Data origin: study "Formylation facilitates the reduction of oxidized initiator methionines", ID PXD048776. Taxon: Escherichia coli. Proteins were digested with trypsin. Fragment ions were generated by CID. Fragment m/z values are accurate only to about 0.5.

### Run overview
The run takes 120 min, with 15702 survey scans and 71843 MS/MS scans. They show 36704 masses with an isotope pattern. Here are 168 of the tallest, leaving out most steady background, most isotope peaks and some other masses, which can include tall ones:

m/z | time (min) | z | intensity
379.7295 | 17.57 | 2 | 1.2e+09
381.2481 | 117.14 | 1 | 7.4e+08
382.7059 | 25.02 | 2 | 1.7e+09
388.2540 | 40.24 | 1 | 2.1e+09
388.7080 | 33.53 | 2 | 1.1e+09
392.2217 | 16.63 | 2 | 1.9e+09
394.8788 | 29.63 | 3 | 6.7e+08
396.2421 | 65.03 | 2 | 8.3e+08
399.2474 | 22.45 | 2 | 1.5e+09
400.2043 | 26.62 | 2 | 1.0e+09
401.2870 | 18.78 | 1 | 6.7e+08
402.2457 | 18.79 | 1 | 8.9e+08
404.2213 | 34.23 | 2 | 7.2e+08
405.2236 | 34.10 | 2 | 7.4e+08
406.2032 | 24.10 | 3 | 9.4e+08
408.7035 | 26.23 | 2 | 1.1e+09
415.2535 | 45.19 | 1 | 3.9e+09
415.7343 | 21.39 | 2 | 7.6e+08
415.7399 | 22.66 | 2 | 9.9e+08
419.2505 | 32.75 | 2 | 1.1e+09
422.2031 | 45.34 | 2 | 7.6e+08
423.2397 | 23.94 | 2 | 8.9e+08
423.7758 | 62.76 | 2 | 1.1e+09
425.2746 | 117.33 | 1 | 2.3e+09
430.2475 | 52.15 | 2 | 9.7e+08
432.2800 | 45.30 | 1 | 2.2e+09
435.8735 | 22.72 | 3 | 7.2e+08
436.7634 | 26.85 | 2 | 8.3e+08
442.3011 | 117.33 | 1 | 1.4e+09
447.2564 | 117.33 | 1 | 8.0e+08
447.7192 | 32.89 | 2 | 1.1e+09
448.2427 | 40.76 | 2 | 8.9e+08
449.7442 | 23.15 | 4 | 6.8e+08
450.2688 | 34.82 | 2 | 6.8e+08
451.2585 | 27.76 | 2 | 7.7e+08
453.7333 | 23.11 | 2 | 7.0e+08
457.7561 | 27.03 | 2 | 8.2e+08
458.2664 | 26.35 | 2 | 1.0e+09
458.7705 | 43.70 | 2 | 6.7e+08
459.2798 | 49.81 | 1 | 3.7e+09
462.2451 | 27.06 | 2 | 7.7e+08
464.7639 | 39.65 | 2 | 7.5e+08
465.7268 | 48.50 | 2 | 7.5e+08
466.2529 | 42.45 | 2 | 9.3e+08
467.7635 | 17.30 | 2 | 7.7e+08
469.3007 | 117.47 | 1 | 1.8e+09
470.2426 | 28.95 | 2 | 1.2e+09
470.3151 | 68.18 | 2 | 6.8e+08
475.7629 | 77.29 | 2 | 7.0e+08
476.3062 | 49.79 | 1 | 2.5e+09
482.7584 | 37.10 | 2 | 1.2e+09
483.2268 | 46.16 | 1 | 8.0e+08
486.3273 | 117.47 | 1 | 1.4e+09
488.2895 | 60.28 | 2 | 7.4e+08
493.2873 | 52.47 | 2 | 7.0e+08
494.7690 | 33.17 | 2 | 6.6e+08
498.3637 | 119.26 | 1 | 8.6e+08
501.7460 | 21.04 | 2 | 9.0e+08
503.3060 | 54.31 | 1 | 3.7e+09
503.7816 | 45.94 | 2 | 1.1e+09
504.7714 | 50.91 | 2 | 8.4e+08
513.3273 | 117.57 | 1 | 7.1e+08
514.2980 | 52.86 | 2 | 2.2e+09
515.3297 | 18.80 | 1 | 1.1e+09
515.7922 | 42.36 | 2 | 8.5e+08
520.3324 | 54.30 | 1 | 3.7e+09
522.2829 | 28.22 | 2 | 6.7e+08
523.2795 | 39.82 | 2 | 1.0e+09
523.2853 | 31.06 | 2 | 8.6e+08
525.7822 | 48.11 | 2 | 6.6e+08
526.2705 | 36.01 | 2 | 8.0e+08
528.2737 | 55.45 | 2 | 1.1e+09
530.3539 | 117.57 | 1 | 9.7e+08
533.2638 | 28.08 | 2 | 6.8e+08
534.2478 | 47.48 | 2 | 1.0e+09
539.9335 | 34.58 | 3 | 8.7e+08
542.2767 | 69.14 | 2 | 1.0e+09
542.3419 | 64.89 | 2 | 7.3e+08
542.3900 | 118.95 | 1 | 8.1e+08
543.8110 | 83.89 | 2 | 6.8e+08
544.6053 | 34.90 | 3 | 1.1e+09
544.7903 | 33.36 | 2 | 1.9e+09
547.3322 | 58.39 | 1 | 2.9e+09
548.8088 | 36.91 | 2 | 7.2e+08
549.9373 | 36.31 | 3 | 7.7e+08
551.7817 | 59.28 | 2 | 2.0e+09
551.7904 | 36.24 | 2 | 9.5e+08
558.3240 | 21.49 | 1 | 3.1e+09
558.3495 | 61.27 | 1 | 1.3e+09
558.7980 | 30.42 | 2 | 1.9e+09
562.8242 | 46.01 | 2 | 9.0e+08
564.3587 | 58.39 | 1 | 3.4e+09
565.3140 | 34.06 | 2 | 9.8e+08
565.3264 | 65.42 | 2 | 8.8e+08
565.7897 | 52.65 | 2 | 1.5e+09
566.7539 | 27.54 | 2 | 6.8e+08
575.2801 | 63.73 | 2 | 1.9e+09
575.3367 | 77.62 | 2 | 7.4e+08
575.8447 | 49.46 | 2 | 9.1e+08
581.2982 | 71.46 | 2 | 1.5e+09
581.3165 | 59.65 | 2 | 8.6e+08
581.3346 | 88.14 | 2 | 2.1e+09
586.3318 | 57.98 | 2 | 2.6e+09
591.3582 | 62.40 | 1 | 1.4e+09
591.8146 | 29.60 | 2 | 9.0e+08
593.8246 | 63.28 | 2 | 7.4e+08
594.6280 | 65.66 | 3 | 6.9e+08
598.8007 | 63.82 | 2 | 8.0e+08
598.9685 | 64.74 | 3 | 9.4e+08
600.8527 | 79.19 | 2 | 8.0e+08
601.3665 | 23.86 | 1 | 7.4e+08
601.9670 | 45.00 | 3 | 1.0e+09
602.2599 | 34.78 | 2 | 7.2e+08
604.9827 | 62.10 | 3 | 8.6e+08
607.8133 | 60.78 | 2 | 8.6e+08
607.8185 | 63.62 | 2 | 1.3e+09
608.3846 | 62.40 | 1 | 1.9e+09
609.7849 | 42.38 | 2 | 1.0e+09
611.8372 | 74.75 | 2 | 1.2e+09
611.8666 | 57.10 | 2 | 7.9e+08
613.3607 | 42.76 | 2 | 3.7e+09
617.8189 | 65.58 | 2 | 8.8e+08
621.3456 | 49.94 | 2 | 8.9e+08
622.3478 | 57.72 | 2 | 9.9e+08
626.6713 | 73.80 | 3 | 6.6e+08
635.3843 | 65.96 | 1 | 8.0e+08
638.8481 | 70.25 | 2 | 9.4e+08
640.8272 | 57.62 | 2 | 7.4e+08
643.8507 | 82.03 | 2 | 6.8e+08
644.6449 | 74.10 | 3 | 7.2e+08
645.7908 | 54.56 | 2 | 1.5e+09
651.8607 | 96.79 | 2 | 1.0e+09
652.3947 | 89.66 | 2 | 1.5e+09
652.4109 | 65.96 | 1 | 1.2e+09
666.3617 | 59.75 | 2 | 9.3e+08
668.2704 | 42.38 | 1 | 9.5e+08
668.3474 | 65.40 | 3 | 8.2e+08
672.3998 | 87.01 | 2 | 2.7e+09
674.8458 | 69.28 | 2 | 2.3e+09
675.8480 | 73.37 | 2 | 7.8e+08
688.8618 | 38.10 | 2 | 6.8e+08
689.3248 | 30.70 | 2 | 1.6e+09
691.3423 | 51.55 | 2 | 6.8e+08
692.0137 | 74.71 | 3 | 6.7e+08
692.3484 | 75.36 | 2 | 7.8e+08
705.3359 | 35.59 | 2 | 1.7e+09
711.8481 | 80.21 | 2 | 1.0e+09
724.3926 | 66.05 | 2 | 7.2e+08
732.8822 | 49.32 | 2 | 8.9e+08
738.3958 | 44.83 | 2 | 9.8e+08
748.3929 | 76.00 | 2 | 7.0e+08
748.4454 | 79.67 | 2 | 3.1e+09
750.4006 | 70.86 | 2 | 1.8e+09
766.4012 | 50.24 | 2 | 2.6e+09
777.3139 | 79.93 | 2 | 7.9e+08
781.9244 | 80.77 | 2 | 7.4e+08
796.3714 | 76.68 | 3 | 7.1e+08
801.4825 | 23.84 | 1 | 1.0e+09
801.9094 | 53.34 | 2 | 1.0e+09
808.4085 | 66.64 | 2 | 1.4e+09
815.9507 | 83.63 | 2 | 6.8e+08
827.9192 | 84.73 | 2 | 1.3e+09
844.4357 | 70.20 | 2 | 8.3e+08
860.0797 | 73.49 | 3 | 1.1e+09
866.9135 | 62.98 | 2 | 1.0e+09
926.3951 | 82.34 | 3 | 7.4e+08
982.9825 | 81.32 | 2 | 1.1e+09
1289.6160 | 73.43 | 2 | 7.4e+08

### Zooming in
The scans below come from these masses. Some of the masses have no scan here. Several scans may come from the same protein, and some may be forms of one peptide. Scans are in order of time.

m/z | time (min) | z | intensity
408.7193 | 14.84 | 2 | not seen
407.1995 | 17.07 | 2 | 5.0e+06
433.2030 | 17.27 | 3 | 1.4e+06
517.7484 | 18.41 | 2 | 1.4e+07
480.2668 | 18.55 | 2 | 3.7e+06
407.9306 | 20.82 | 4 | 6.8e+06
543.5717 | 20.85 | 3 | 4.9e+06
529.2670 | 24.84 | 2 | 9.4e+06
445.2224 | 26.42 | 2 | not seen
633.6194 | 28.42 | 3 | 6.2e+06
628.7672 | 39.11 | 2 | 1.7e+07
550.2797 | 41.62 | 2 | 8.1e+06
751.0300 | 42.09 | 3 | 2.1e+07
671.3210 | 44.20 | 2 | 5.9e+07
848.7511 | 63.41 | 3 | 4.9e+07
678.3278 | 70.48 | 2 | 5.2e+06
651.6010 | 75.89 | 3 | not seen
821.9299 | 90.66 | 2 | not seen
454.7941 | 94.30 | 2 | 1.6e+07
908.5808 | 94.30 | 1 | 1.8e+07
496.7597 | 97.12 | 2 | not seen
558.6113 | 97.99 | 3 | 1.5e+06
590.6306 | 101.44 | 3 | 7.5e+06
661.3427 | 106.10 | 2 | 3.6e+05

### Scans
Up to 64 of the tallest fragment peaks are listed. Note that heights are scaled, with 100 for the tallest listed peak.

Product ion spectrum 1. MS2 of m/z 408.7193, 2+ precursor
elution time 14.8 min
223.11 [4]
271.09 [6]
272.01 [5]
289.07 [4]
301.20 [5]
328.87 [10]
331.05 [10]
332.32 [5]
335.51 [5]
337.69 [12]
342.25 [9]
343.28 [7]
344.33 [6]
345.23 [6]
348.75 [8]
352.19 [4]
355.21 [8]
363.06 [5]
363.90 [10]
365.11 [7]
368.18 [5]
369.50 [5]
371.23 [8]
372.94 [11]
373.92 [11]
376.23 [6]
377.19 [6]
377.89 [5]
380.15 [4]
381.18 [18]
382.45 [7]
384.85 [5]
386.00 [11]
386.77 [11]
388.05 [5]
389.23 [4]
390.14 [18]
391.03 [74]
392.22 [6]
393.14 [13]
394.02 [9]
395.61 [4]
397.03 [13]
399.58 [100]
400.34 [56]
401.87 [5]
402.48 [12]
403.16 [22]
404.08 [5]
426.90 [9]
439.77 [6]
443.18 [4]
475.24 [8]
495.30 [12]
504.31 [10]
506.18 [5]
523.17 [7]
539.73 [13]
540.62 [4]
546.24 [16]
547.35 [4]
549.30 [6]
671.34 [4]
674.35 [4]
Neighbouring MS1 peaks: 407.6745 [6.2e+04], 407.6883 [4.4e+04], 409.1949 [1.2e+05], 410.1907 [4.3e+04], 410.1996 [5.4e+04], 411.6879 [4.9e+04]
Best hit: AAQATQAR
Confidence: very strong
Source protein: PEP-dependent dihydroxyacetone kinase, ADP-binding subunit DhaL (dhaL, P76014)
Assigned peaks: 399.58 (parent-H2O++) | 546.24 (y5) | 337.69 (y6++) | 342.25 (b4) | 475.24 (y4) | 271.09 (b3) | 674.35 (y6) | 547.35 (y5 M+1) | 443.18 (b5)

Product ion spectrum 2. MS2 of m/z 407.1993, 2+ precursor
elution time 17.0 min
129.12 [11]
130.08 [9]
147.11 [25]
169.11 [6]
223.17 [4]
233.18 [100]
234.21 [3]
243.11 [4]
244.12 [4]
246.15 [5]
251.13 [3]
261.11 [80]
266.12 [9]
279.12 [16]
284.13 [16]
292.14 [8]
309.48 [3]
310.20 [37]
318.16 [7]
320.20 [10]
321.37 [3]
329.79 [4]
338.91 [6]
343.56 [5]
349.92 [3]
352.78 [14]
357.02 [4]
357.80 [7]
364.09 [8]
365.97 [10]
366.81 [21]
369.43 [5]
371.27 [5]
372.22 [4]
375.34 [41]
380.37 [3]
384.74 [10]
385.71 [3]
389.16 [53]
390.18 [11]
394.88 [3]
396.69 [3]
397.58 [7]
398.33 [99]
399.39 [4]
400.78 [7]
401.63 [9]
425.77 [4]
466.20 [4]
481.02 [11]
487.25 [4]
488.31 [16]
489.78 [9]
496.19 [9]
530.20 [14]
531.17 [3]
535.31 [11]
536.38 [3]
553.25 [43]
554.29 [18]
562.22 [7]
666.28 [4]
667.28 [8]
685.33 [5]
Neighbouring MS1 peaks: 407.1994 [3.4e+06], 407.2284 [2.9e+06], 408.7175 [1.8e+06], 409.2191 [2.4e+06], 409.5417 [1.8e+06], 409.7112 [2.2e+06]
Best hit: M[Oxidation]IGPDHK
Confidence: very strong
Source protein: Protein CreA (creA, P0AE93)
Assigned peaks: 233.18 (a2) | 398.33 (parent-H2O++) | 261.11 (b2) | 553.25 (y5) | 147.11 (y1) | 554.29 (y5 M+1) | 284.13 (y2) | 530.20 (b5) | 129.12 (y1-H2O) | 266.12 (y2-H2O) | 496.19 (y4) | 667.28 (b6) | 318.16 (b3) | 243.11 (b2-H2O) | 666.28 (y6) | 531.17 (b5 M+1)

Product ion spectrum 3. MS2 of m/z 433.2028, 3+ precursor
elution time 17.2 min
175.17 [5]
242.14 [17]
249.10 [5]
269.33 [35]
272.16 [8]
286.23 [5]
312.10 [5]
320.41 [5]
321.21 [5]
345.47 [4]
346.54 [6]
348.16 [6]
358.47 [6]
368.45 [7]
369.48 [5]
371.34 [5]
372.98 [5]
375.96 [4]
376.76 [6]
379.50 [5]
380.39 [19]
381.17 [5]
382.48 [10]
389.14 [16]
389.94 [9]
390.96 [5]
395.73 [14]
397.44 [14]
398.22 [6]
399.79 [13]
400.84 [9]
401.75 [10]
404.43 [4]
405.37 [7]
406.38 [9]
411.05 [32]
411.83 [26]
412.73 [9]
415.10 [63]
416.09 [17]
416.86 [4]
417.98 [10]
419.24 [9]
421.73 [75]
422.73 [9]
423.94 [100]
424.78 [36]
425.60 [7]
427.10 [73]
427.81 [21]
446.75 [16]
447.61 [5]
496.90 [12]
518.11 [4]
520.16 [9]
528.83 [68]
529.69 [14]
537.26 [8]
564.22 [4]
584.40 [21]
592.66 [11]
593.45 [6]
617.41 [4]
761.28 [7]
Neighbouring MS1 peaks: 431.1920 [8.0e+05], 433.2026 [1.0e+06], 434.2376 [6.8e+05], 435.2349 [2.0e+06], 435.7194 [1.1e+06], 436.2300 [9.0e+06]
Best hit: LQM[Oxidation]EQDPQHR
Confidence: very strong
Source protein: Protein AsmA (asmA, P28249)
Assigned peaks: 427.10 (parent-H2O+++) | 528.83 (y8++) | 269.33 (y4++) | 242.14 (b2) | 389.14 (b3) | 395.73 (y9+++) | 592.66 (y9++) | 537.26 (y4) | 761.28 (b6) | 312.10 (y2) | 175.17 (y1) | 518.11 (b4)

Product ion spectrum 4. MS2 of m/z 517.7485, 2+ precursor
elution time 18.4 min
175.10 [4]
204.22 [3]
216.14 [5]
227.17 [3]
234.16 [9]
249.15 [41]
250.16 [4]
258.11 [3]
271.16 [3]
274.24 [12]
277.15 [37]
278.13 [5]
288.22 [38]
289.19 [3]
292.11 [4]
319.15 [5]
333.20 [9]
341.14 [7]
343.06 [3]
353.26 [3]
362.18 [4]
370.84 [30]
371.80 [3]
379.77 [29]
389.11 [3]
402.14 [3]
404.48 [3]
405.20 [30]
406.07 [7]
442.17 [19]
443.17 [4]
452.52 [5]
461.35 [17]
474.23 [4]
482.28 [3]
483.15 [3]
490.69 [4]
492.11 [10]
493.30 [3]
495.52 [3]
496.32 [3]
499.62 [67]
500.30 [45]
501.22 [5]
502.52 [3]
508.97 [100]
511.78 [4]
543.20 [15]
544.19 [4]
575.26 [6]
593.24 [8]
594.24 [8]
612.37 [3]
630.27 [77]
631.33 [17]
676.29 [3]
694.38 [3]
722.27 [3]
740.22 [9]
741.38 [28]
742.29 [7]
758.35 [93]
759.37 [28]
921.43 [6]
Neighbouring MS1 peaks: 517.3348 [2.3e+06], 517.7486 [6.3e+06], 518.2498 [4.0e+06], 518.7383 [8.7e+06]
Best hit: IYQSTTNAH
Confidence: very strong
Source protein: Succinate dehydrogenase flavoprotein subunit (sdhA, P0AC43)
Assigned peaks: 508.97 (parent-H2O++) | 758.35 (y7) | 630.27 (y6) | 249.15 (a2) | 277.15 (b2) | 405.20 (b3) | 370.84 (y7-H2O++) | 379.77 (y7++) | 741.38 (y7-NH3) | 759.37 (y7 M+1) | 442.17 (y4) | 461.35 (y8++) | 631.33 (y6 M+1) | 543.20 (y5) | 492.11 (b4) | 740.22 (y7-H2O) | 593.24 (b5) | 341.14 (y3) | 742.29 (y7-NH3 M+1) | 406.07 (b3 M+1) | 921.43 (y8) | 575.26 (b5-H2O) | 443.17 (y4 M+1) | 544.19 (y5 M+1) | 474.23 (b4-H2O) | 694.38 (b6) | 493.30 (b4 M+1) | 676.29 (b6-H2O) | 227.17 (y2)

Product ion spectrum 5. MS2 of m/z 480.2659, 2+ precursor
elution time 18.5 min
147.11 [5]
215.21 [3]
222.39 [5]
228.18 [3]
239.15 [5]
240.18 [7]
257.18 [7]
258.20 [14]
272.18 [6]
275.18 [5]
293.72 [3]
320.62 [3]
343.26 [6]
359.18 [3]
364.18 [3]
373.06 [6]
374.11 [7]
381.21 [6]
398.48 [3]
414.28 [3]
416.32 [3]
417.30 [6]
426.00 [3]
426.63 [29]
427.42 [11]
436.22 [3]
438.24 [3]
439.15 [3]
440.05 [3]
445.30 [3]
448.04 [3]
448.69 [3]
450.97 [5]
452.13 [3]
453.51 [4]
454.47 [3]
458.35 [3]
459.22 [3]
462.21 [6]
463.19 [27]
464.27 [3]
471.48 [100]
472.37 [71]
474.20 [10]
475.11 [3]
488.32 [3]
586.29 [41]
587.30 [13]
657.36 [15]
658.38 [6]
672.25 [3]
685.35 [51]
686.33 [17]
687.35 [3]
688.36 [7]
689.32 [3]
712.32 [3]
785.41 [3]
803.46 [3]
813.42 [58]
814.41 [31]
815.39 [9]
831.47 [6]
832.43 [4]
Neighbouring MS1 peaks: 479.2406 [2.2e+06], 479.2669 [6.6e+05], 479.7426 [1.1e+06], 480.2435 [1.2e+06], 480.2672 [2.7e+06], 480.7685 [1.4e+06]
Best hit: RDSINVQK
Confidence: very strong
Source protein: Cell division protein FtsX (ftsX, P0AC30)
Assigned peaks: 471.48 (parent-H2O++) | 813.42 (b7) | 685.35 (b6) | 586.29 (b5) | 814.41 (b7 M+1) | 686.33 (b6 M+1) | 657.36 (a6) | 258.20 (y2-NH3) | 587.30 (b5 M+1) | 688.36 (y6) | 257.18 (y2-H2O) | 272.18 (b2) | 275.18 (y2) | 147.11 (y1) | 689.32 (y6 M+1) | 488.32 (y4) | 359.18 (b3) | 803.46 (y7)

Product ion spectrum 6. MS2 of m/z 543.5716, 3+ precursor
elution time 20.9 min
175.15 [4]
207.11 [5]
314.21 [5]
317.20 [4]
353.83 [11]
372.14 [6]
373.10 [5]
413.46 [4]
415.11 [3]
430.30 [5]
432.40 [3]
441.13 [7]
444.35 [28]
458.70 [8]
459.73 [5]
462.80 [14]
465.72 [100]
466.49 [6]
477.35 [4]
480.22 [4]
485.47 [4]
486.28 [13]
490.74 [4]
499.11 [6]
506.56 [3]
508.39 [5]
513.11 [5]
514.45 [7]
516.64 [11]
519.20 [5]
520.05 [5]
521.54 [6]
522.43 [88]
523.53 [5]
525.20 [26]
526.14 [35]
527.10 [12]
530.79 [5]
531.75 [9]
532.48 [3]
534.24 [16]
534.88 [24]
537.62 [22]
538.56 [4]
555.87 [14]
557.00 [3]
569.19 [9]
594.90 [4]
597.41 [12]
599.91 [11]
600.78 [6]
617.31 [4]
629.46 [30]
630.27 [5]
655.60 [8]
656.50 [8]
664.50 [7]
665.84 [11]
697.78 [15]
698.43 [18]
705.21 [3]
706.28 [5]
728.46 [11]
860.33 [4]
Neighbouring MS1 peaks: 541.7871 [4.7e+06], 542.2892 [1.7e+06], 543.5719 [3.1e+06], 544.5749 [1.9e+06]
Best hit: SFHM[Oxidation]GEAFHQHER
Confidence: very strong
Source protein: Alpha-D-glucose 1-phosphate phosphatase YihX (yihX, P0A8Y3)
Assigned peaks: 465.72 (y11+++) | 629.46 (y10++) | 537.62 (parent-H2O+++) | 697.78 (y11++) | 555.87 (y9++) | 569.19 (y4) | 441.13 (y3) | 372.14 (b3) | 207.11 (a2) | 530.79 (b9++) | 706.28 (y5) | 519.20 (b4) | 175.15 (y1) | 594.90 (b10++) | 705.21 (b6)

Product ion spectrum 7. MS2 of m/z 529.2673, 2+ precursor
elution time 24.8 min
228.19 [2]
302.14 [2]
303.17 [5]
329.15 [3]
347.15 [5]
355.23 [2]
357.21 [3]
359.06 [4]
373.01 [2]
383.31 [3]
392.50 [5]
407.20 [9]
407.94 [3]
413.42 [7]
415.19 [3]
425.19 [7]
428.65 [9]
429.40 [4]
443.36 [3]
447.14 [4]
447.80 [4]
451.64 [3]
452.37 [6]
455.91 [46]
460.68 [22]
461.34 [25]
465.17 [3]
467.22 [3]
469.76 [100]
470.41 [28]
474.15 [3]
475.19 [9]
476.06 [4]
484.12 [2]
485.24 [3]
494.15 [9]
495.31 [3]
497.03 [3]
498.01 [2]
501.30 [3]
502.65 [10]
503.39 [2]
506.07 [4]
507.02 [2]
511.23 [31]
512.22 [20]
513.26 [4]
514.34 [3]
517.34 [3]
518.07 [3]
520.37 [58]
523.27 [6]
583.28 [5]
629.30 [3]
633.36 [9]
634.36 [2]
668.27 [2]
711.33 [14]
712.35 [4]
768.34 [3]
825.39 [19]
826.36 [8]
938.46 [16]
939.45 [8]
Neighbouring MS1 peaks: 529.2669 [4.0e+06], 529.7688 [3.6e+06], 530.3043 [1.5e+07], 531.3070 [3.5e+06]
Best hit: SHTVSAQGGIT
Confidence: very strong
Source protein: Succinate dehydrogenase flavoprotein subunit (sdhA, P0AC43)
Assigned peaks: 469.76 (b10++) | 520.37 (parent-H2O++) | 825.39 (b9) | 938.46 (b10) | 711.33 (b7) | 475.19 (y5) | 633.36 (y7) | 494.15 (b5-H2O) | 407.20 (b4-H2O) | 826.36 (b9 M+1) | 939.45 (b10 M+1) | 425.19 (b4) | 583.28 (b6) | 347.15 (y4) | 712.35 (b7 M+1) | 768.34 (b8) | 329.15 (y4-H2O) | 495.31 (b5-H2O M+1) | 634.36 (y7 M+1)

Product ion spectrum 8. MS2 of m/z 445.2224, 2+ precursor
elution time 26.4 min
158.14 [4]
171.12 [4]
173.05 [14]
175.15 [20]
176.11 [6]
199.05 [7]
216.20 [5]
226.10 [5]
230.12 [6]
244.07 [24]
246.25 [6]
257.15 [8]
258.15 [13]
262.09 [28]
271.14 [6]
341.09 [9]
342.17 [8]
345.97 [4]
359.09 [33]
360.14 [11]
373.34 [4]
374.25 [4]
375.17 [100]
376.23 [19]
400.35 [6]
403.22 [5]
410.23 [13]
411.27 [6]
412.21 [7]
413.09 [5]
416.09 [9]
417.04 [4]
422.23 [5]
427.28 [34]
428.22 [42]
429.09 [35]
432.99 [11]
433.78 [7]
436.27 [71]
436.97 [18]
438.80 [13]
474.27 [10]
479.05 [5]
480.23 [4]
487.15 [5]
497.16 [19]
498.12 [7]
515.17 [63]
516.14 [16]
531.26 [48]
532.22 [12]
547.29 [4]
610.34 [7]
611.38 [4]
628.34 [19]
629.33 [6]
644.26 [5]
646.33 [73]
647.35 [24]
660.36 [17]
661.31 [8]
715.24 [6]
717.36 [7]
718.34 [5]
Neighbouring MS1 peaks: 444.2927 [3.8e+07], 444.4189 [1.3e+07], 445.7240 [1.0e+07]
Best hit: DGADGVISR
Confidence: very strong
Source protein: PEP-dependent dihydroxyacetone kinase, ADP-binding subunit DhaL (dhaL, P76014)
Assigned peaks: 375.17 (y3) | 646.33 (y6) | 436.27 (parent-H2O++) | 515.17 (b6) | 531.26 (y5) | 359.09 (b4) | 262.09 (y2) | 647.35 (y6 M+1) | 244.07 (b3) | 175.15 (y1) | 376.23 (y3 M+1) | 628.34 (b7 or y6-H2O) | 497.16 (b6-H2O) | 516.14 (b6 M+1) | 173.05 (b2) | 532.22 (y5 M+1) | 360.14 (b4 M+1) | 474.27 (y4) | 341.09 (b4-H2O) | 416.09 (b5) | 610.34 (b7-H2O) | 498.12 (b6-H2O M+1) | 717.36 (y7) | 715.24 (b8) | 226.10 (b3-H2O) | 487.15 (a6) | 158.14 (y1-NH3) | 611.38 (b7-H2O M+1)

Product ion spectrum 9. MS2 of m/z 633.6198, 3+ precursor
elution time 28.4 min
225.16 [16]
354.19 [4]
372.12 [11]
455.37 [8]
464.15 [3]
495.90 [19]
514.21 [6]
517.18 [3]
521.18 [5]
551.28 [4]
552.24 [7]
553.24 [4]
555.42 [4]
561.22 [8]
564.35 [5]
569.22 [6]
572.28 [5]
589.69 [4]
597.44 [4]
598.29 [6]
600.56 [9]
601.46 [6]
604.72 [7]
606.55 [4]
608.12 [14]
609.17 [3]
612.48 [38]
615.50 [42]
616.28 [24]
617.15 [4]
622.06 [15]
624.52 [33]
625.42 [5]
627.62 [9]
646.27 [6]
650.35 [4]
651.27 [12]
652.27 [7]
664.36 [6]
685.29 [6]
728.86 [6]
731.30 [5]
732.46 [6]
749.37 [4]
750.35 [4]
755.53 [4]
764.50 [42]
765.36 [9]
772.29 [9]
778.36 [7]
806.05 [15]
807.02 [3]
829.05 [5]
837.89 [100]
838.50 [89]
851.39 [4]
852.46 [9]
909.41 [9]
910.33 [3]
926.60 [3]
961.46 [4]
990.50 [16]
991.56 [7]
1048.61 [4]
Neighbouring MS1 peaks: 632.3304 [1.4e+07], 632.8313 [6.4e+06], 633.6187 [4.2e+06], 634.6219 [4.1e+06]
Best hit: SHFAEAEHPDGISGAM[Oxidation]AR
Confidence: very strong
Source protein: Alanine racemase, catabolic (dadX, Q8X4I9)
Assigned peaks: 837.89 (y16++) | 764.50 (y15++) | 495.90 (y10++) | 225.16 (b2) | 990.50 (y10) | 372.12 (b3) | 627.62 (parent-H2O+++) | 909.41 (b8) | 772.29 (b7) | 455.37 (b8++) | 561.22 (b10++) | 991.56 (y10 M+1) | 778.36 (y8) | 728.86 (y14++) | 664.36 (y13++) | 646.27 (b12++) | 521.18 (y5) | 572.28 (b5) | 564.35 (y11++) | 354.19 (b3-H2O) | 589.69 (b11++) | 910.33 (b8 M+1) | 464.15 (y4)

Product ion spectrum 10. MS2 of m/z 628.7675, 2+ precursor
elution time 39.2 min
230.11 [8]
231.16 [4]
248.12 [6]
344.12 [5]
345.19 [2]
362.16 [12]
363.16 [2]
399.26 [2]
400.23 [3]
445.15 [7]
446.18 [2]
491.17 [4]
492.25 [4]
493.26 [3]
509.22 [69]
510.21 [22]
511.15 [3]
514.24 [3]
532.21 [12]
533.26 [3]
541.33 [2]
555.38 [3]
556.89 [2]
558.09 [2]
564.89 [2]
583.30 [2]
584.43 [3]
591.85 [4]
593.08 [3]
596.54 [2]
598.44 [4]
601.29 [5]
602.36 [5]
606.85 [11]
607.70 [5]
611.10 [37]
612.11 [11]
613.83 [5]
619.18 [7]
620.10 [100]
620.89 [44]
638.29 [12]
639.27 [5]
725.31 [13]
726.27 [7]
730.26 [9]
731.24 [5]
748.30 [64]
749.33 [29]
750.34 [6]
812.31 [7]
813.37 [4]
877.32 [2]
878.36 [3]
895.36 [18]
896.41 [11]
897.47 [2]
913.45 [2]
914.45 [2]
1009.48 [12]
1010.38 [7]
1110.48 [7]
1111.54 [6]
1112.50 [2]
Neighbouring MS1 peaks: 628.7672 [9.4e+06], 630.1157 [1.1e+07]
Best hit: LDDTSSEFNTQ
Confidence: very strong
Source protein: Succinate dehydrogenase flavoprotein subunit (sdhA, P0AC43)
Assigned peaks: 620.10 (parent-H2O++) | 509.22 (y4) | 748.30 (b7) | 749.33 (b7 M+1) | 510.21 (y4 M+1) | 895.36 (b8) | 725.31 (y6) | 532.21 (b5) | 1009.48 (b9) | 362.16 (y3) | 638.29 (y5) | 896.41 (b8 M+1) | 730.26 (b7-H2O) | 230.11 (y2-H2O) | 1110.48 (b10) | 619.18 (b6) | 726.27 (y6 M+1) | 812.31 (y7) | 445.15 (b4) | 248.12 (y2) | 1111.54 (b10 M+1) | 731.24 (b7-H2O M+1) | 601.29 (b6-H2O) | 639.27 (y5 M+1) | 492.25 (y4-NH3) | 491.17 (y4-H2O) | 813.37 (y7 M+1) | 533.26 (b5 M+1) | 514.24 (b5-H2O) | 446.18 (b4 M+1) | 363.16 (y3 M+1) | 877.32 (b8-H2O)

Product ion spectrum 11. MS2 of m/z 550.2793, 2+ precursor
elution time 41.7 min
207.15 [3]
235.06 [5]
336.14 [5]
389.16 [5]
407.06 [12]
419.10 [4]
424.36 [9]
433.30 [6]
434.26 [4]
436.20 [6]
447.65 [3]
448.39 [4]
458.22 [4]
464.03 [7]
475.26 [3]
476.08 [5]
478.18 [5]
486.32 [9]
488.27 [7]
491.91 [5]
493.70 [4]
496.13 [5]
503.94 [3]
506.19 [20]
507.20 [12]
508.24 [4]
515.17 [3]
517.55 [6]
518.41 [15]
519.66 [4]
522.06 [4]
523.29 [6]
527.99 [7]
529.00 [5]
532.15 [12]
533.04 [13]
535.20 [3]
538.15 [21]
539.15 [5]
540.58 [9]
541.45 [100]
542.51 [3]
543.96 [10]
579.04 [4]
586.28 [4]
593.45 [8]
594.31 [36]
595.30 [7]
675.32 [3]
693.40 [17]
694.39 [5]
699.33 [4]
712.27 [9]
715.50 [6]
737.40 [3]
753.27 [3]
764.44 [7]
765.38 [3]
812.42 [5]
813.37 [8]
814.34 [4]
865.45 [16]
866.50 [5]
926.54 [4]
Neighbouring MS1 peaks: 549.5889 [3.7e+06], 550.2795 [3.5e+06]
Best hit: YATAVSANFR
Confidence: very strong
Source protein: Succinate dehydrogenase flavoprotein subunit (sdhA, P0AC43)
Assigned peaks: 541.45 (parent-H2O++) | 594.31 (y5) | 506.19 (b5) | 693.40 (y6) | 865.45 (y8) | 407.06 (b4) | 424.36 (y8-H2O++) | 593.45 (b6) | 764.44 (y7) | 595.30 (y5 M+1) | 488.27 (b5-H2O) | 436.20 (y3) | 235.06 (b2) | 866.50 (y8 M+1) | 694.39 (y6 M+1) | 336.14 (b3) | 389.16 (b4-H2O) | 675.32 (y6-H2O) | 765.38 (y7 M+1) | 207.15 (a2)

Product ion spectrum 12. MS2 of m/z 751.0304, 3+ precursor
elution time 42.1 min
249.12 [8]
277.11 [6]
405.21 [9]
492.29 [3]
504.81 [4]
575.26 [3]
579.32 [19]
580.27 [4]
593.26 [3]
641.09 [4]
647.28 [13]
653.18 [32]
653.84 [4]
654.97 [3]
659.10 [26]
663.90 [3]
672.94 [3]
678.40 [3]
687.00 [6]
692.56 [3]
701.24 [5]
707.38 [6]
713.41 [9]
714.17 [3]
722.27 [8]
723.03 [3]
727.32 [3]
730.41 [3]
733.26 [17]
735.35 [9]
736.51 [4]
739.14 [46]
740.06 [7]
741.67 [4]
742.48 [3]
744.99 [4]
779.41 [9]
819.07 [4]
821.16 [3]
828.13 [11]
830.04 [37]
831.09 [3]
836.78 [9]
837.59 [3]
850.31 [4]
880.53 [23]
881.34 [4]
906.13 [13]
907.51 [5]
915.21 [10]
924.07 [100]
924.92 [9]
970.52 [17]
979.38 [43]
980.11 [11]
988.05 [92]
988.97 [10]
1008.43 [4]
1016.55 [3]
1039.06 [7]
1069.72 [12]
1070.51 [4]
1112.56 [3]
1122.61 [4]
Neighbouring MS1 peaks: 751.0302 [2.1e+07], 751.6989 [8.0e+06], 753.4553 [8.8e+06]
Against scan 4, the neutral mass is about 1216.59 Da heavier. The peaks in common include that scan's b2, b3, b4 and b5. Moved by the same mass, divided by the ion's charge: scan 4's y7++ to 988.05 (y19++ here), y8++ to 1069.72 (y20++ here).
Best hit: IYQSTTNAHINTGDGVGM[Dioxidation]AIR
Confidence: strong
Source protein: Succinate dehydrogenase flavoprotein subunit (sdhA, P0AC43)
Assigned peaks: 924.07 (y18++) | 988.05 (y19++) | 830.04 (y16++) | 653.18 (y19-H2O+++) | 659.10 (y19+++) | 880.53 (y17++) | 579.32 (y5) | 1069.72 (y20++) | 828.13 (b16-H2O++) | 915.21 (y18-H2O++) | 713.41 (y14-H2O++ or y20+++) | 836.78 (b16++) | 779.41 (y15++) | 735.35 (y7) | 405.21 (b3) | 249.12 (a2) | 722.27 (y14++) | 1039.06 (b20++) | 277.11 (b2) | 687.00 (y13++) | 907.51 (y9) | 1122.61 (y11) | 504.81 (y10++) | 850.31 (y8) | 1008.43 (y10) | 580.27 (y5 M+1) | 736.51 (y7 M+1) | 678.40 (y6) | 575.26 (b5-H2O) | 492.29 (b4) | 1016.55 (b9) | 672.94 (b12++) | 593.26 (b5)

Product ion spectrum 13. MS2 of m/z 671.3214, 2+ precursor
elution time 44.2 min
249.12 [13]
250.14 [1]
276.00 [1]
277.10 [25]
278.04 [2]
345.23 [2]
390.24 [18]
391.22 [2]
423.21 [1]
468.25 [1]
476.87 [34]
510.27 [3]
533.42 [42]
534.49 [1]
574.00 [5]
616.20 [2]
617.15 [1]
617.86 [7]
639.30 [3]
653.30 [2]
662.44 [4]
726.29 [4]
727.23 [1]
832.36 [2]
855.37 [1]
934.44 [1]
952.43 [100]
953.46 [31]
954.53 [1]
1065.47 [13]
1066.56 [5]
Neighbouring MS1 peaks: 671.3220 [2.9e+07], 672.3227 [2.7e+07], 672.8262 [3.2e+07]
Best hit: LYLPESESM[Oxidation]TR
Confidence: very strong
Source protein: Succinate dehydrogenase flavoprotein subunit (sdhA, P0AC43)
Assigned peaks: 952.43 (y8) | 533.42 (y9++) | 476.87 (y8++) | 953.46 (y8 M+1) | 277.10 (b2) | 390.24 (b3) | 1065.47 (y9) | 249.12 (a2) | 726.29 (y6) | 662.44 (parent-H2O++) | 510.27 (y4) | 639.30 (y5) | 832.36 (b7) | 391.22 (b3 M+1) | 727.23 (y6 M+1) | 423.21 (y3)

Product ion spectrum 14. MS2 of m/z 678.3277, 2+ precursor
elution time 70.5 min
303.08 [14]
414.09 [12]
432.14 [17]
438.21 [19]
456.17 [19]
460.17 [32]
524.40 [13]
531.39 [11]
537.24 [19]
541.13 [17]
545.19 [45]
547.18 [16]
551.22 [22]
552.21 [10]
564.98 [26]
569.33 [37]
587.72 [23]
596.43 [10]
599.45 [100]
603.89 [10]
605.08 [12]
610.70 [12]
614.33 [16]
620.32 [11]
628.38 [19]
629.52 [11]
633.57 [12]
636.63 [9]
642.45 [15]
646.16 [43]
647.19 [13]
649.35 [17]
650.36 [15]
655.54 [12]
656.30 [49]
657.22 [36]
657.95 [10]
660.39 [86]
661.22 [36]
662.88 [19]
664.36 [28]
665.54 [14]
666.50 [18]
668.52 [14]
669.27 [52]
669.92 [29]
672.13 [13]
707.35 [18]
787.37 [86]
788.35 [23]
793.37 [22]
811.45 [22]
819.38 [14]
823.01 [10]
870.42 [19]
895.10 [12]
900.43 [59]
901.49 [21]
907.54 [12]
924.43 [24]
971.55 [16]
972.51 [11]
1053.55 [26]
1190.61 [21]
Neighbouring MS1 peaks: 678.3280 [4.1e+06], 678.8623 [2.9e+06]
Best hit: TGPEAILELEHM[Oxidation]
Confidence: very strong
Source protein: Succinate dehydrogenase flavoprotein subunit (sdhA, P0AC43)
Assigned peaks: 599.45 (y10++) | 787.37 (y6) | 900.43 (y7) | 669.27 (parent-H2O++) | 656.30 (y5-H2O) | 545.19 (y4) | 569.33 (b6) | 664.36 (b7-H2O) | 1053.55 (b10) | 924.43 (b9) | 788.35 (y6 M+1) | 793.37 (b8-H2O) | 551.22 (b6-H2O or y9++) | 811.45 (b8) | 1190.61 (b11) | 901.49 (y7 M+1) | 438.21 (b5-H2O) | 456.17 (b5) | 432.14 (y3) | 971.55 (y8) | 665.54 (b7-H2O M+1) | 303.08 (y2) | 972.51 (y8 M+1)

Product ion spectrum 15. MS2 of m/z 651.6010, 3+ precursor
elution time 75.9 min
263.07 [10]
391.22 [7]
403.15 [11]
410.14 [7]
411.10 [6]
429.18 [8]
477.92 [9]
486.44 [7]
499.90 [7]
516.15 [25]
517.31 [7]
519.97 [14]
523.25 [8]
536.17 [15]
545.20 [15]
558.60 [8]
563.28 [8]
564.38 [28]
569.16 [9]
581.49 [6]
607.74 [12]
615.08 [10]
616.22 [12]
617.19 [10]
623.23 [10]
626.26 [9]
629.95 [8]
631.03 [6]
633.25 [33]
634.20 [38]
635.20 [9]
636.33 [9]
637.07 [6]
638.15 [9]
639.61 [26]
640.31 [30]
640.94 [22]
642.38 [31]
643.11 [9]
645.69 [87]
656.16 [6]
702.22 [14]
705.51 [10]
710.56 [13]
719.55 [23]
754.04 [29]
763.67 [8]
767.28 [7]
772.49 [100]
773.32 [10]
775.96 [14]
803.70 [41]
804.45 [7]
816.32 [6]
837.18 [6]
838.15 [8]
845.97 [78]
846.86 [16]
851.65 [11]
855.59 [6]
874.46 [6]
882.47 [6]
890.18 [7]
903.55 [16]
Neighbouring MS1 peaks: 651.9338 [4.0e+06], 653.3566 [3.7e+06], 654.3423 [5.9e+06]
Best hit: FDFPDRDDENWLC[Carbamidomethyl]HS
Confidence: very strong
Source protein: Succinate dehydrogenase flavoprotein subunit (sdhA, P0AC43)
Assigned peaks: 772.49 (y12++) | 645.69 (parent-H2O+++) | 845.97 (y13++) | 564.38 (y13+++) | 516.15 (y4) | 719.55 (b11++) | 903.55 (y14++) | 702.22 (y5) | 775.96 (b12++) | 403.15 (y3) | 263.07 (b2) | 626.26 (b10++) | 569.16 (b9++) | 410.14 (b3) | 517.31 (y4 M+1) | 816.32 (y6)

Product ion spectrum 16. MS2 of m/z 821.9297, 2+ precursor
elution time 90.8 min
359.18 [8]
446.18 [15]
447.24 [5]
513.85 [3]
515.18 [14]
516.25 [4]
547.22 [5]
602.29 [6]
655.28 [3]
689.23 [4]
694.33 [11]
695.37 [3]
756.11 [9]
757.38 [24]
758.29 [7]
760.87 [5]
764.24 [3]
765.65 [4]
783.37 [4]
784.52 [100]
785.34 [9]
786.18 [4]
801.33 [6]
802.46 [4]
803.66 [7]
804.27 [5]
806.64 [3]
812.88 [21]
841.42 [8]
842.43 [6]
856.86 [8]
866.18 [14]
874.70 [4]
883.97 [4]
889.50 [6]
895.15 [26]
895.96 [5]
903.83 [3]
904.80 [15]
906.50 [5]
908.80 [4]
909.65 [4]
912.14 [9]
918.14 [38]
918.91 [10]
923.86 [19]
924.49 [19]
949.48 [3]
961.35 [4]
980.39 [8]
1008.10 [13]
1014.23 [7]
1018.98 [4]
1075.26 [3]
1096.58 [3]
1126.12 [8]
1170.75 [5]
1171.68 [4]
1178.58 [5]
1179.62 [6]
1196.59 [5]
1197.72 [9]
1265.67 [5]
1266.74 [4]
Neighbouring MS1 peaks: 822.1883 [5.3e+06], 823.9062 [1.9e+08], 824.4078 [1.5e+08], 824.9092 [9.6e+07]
Best hit: no reliable match

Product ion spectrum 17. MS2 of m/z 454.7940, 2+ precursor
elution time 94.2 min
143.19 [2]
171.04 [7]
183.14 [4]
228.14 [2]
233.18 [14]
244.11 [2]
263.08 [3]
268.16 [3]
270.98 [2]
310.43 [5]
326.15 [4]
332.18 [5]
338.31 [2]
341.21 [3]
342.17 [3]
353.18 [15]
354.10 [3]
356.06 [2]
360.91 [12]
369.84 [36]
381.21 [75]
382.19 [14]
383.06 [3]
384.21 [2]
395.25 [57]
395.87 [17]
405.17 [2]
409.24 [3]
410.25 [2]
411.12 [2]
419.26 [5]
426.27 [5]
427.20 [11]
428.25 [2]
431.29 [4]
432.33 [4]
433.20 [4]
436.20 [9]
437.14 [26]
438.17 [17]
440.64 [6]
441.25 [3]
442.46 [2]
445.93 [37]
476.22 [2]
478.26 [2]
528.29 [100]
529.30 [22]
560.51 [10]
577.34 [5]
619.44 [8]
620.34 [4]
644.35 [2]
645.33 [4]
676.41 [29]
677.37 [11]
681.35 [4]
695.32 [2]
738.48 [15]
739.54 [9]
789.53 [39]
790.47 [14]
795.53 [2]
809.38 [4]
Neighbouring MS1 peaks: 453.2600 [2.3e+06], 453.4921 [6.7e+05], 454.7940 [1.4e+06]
Best hit: GLPIPVVIT
Confidence: very strong
Source protein: Large ribosomal subunit protein uL11 (rplK, P0A7J9)
Assigned peaks: 528.29 (y5) | 381.21 (b4) | 789.53 (b8) | 445.93 (parent-H2O++) | 676.41 (b7) | 529.30 (y5 M+1) | 738.48 (y7) | 353.18 (a4) | 382.19 (b4 M+1) | 233.18 (y2) | 790.47 (b8 M+1) | 677.37 (b7 M+1) | 739.54 (y7 M+1) | 171.04 (b2) | 577.34 (b6) | 332.18 (y3) | 431.29 (y4) | 268.16 (b3) | 478.26 (b5)

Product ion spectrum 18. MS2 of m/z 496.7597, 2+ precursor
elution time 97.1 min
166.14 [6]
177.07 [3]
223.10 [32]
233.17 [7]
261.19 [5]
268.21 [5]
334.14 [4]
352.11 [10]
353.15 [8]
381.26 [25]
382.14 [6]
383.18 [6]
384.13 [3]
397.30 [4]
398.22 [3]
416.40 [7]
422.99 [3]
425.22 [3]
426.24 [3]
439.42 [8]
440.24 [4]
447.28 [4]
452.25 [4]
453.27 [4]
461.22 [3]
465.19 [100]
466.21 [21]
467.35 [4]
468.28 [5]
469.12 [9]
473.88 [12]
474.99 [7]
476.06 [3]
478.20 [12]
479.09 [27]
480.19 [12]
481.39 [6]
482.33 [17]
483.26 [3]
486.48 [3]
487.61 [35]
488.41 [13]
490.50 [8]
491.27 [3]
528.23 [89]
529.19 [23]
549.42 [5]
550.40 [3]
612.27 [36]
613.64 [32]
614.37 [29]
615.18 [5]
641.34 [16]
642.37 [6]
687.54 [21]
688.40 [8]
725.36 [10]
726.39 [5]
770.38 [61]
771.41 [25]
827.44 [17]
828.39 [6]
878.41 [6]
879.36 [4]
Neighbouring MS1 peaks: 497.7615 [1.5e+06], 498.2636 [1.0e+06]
Best hit: GPILM[Oxidation]LEGF
Confidence: very strong
Source protein: Alanine racemase, catabolic (dadX, Q8X4I9)
Assigned peaks: 465.19 (y4) | 528.23 (b5) | 770.38 (b7) | 612.27 (y5) | 487.61 (parent-H2O++) | 223.10 (y2) | 381.26 (b4) | 771.41 (b7 M+1) | 529.19 (b5 M+1) | 466.21 (y4 M+1) | 827.44 (b8) | 641.34 (b6) | 725.36 (y6) | 352.11 (y3) | 642.37 (b6 M+1) | 166.14 (y1) | 828.39 (b8 M+1) | 382.14 (b4 M+1) | 726.39 (y6 M+1) | 268.21 (b3) | 447.28 (y4-H2O) | 334.14 (y3-H2O)

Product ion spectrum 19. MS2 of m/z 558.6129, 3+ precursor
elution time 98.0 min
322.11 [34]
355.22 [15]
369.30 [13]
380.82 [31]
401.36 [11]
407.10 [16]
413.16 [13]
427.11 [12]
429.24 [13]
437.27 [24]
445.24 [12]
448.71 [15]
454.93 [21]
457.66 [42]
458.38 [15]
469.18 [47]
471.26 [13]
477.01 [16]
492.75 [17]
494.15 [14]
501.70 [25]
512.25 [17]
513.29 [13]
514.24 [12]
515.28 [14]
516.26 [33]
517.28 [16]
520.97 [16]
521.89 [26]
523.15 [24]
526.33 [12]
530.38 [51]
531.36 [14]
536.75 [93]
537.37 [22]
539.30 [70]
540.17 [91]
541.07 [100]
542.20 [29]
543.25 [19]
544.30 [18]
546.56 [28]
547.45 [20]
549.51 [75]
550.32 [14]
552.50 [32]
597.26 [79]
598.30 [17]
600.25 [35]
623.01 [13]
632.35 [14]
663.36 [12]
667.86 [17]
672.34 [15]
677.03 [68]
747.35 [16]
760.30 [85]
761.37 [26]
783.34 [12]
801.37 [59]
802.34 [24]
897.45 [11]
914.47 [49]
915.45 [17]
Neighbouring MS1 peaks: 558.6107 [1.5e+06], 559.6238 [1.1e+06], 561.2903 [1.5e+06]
Best hit: QSLTLEELYQM[Oxidation]FR
Confidence: very strong
Source protein: PEP-dependent dihydroxyacetone kinase, ADP-binding subunit DhaL (dhaL, P76014)
Assigned peaks: 760.30 (y5) | 597.26 (y4) | 539.30 (b9++) | 677.03 (b11++) | 801.37 (b7) | 530.38 (b9-H2O++) | 914.47 (b8) | 469.18 (y3) | 457.66 (b8++) | 322.11 (y2) | 552.50 (parent-H2O+++) | 380.82 (y5++) | 761.37 (y5 M+1) | 501.70 (y7++) | 437.27 (y6++) | 802.34 (b7 M+1) | 598.30 (y4 M+1) | 915.45 (b8 M+1) | 672.34 (b6) | 515.28 (a5) | 413.16 (b4-NH3) | 623.01 (y9++) | 783.34 (b7-H2O) | 401.36 (b7++)

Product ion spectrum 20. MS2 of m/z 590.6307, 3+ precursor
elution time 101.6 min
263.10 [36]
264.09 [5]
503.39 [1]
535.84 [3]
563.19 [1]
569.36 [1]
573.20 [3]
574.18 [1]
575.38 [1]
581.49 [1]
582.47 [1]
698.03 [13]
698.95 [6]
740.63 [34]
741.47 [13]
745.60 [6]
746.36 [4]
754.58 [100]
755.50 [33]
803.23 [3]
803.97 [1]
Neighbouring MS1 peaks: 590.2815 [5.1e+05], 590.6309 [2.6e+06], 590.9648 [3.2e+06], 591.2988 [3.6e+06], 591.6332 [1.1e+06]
Best hit: TGPEAILELEHM[Oxidation]GLPF
Confidence: moderate
Source protein: Succinate dehydrogenase flavoprotein subunit (sdhA, P0AC43), if the peptide is right
Assigned peaks: 754.58 (b14++) | 263.10 (y2) | 698.03 (b13++) | 745.60 (b14-H2O++) | 535.84 (y9-H2O++) | 803.23 (b15++)

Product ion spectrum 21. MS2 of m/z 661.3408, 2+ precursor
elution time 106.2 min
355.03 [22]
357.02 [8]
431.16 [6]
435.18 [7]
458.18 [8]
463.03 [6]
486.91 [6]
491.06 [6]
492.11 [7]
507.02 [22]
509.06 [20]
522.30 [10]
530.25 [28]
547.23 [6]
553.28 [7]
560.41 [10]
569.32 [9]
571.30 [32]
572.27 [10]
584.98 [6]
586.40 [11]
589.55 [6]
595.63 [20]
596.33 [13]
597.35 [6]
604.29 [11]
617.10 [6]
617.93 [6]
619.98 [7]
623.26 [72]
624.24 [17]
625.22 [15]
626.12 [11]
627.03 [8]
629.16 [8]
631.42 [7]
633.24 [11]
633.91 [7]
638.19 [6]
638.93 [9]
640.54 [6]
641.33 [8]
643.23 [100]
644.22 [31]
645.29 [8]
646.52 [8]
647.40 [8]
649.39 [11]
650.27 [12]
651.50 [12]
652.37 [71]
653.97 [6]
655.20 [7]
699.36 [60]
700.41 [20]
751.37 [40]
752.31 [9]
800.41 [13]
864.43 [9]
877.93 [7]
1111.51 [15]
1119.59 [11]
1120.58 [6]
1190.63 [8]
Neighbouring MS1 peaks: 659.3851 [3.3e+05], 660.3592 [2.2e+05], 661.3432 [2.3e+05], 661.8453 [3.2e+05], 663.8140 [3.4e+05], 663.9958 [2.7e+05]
Best hit: IWSALGATDGFAL
Confidence: weak
Other contenders: IWSAIGATDGFAL (weak)
I/L variants: identical fragment masses.
Source protein: Alanine racemase, catabolic (dadX, Q8X4I9)
Assigned peaks for the first candidate: 623.26 (y6) | 652.37 (parent-H2O++) | 699.36 (b7) | 751.37 (y8) | 571.30 (b5) | 700.41 (b7 M+1) | 624.24 (y6 M+1) | 800.41 (b8) | 1119.59 (b11) | 522.30 (y5) | 572.27 (b5 M+1) | 752.31 (y8 M+1) | 864.43 (y9) | 458.18 (b4) | 553.28 (b5-H2O) | 1120.58 (b11 M+1)

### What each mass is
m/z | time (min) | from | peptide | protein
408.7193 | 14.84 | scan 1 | AAQATQAR | dhaL
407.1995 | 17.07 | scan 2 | M[Oxidation]IGPDHK | creA
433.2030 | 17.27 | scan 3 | LQM[Oxidation]EQDPQHR | asmA
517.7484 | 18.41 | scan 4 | IYQSTTNAH | sdhA
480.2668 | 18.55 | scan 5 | RDSINVQK | ftsX
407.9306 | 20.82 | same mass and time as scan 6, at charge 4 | SFHM[Oxidation]GEAFHQHER | yihX
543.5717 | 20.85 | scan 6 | SFHM[Oxidation]GEAFHQHER | yihX
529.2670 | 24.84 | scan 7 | SHTVSAQGGIT | sdhA
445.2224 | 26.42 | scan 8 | DGADGVISR | dhaL
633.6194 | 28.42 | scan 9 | SHFAEAEHPDGISGAM[Oxidation]AR | dadX
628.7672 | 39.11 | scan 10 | LDDTSSEFNTQ | sdhA
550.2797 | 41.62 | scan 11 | YATAVSANFR | sdhA
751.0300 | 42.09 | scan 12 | IYQSTTNAHINTGDGVGM[Dioxidation]AIR | sdhA
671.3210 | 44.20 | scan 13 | LYLPESESM[Oxidation]TR | sdhA
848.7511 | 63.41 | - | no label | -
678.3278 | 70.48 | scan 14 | TGPEAILELEHM[Oxidation] | sdhA
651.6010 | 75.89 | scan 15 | FDFPDRDDENWLC[Carbamidomethyl]HS | sdhA
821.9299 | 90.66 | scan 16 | no label | -
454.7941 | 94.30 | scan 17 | GLPIPVVIT | rplK
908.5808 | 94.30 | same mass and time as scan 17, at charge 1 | GLPIPVVIT | rplK
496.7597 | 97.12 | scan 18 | GPILM[Oxidation]LEGF | dadX
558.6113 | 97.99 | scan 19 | QSLTLEELYQM[Oxidation]FR | dhaL
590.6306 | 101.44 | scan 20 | TGPEAILELEHM[Oxidation]GLPF (uncertain) | sdhA, if the peptide is right
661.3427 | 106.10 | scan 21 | IWSALGATDGFAL (I or L uncertain) | dadX

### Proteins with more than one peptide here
- Scans 1, 8 and 19: 3 peptides of PEP-dependent dihydroxyacetone kinase, ADP-binding subunit DhaL (dhaL, P76014). These scans cover residues 91-120 of its 210 residues.
- Scans 4, 7, 10, 11, 12, 13, 14 and 15: 8 peptides of Succinate dehydrogenase flavoprotein subunit (sdhA, P0AC43). These scans cover residues 44-54, 91-102, 208-228, 499-509, 524-533 and 543-568 of its 588 residues. Scan 20 may belong here too.
- Scans 9, 18 and 21: 3 peptides of Alanine racemase, catabolic (dadX, Q8X4I9). These scans cover residues 46-58, 74-82 and 158-175 of its 356 residues.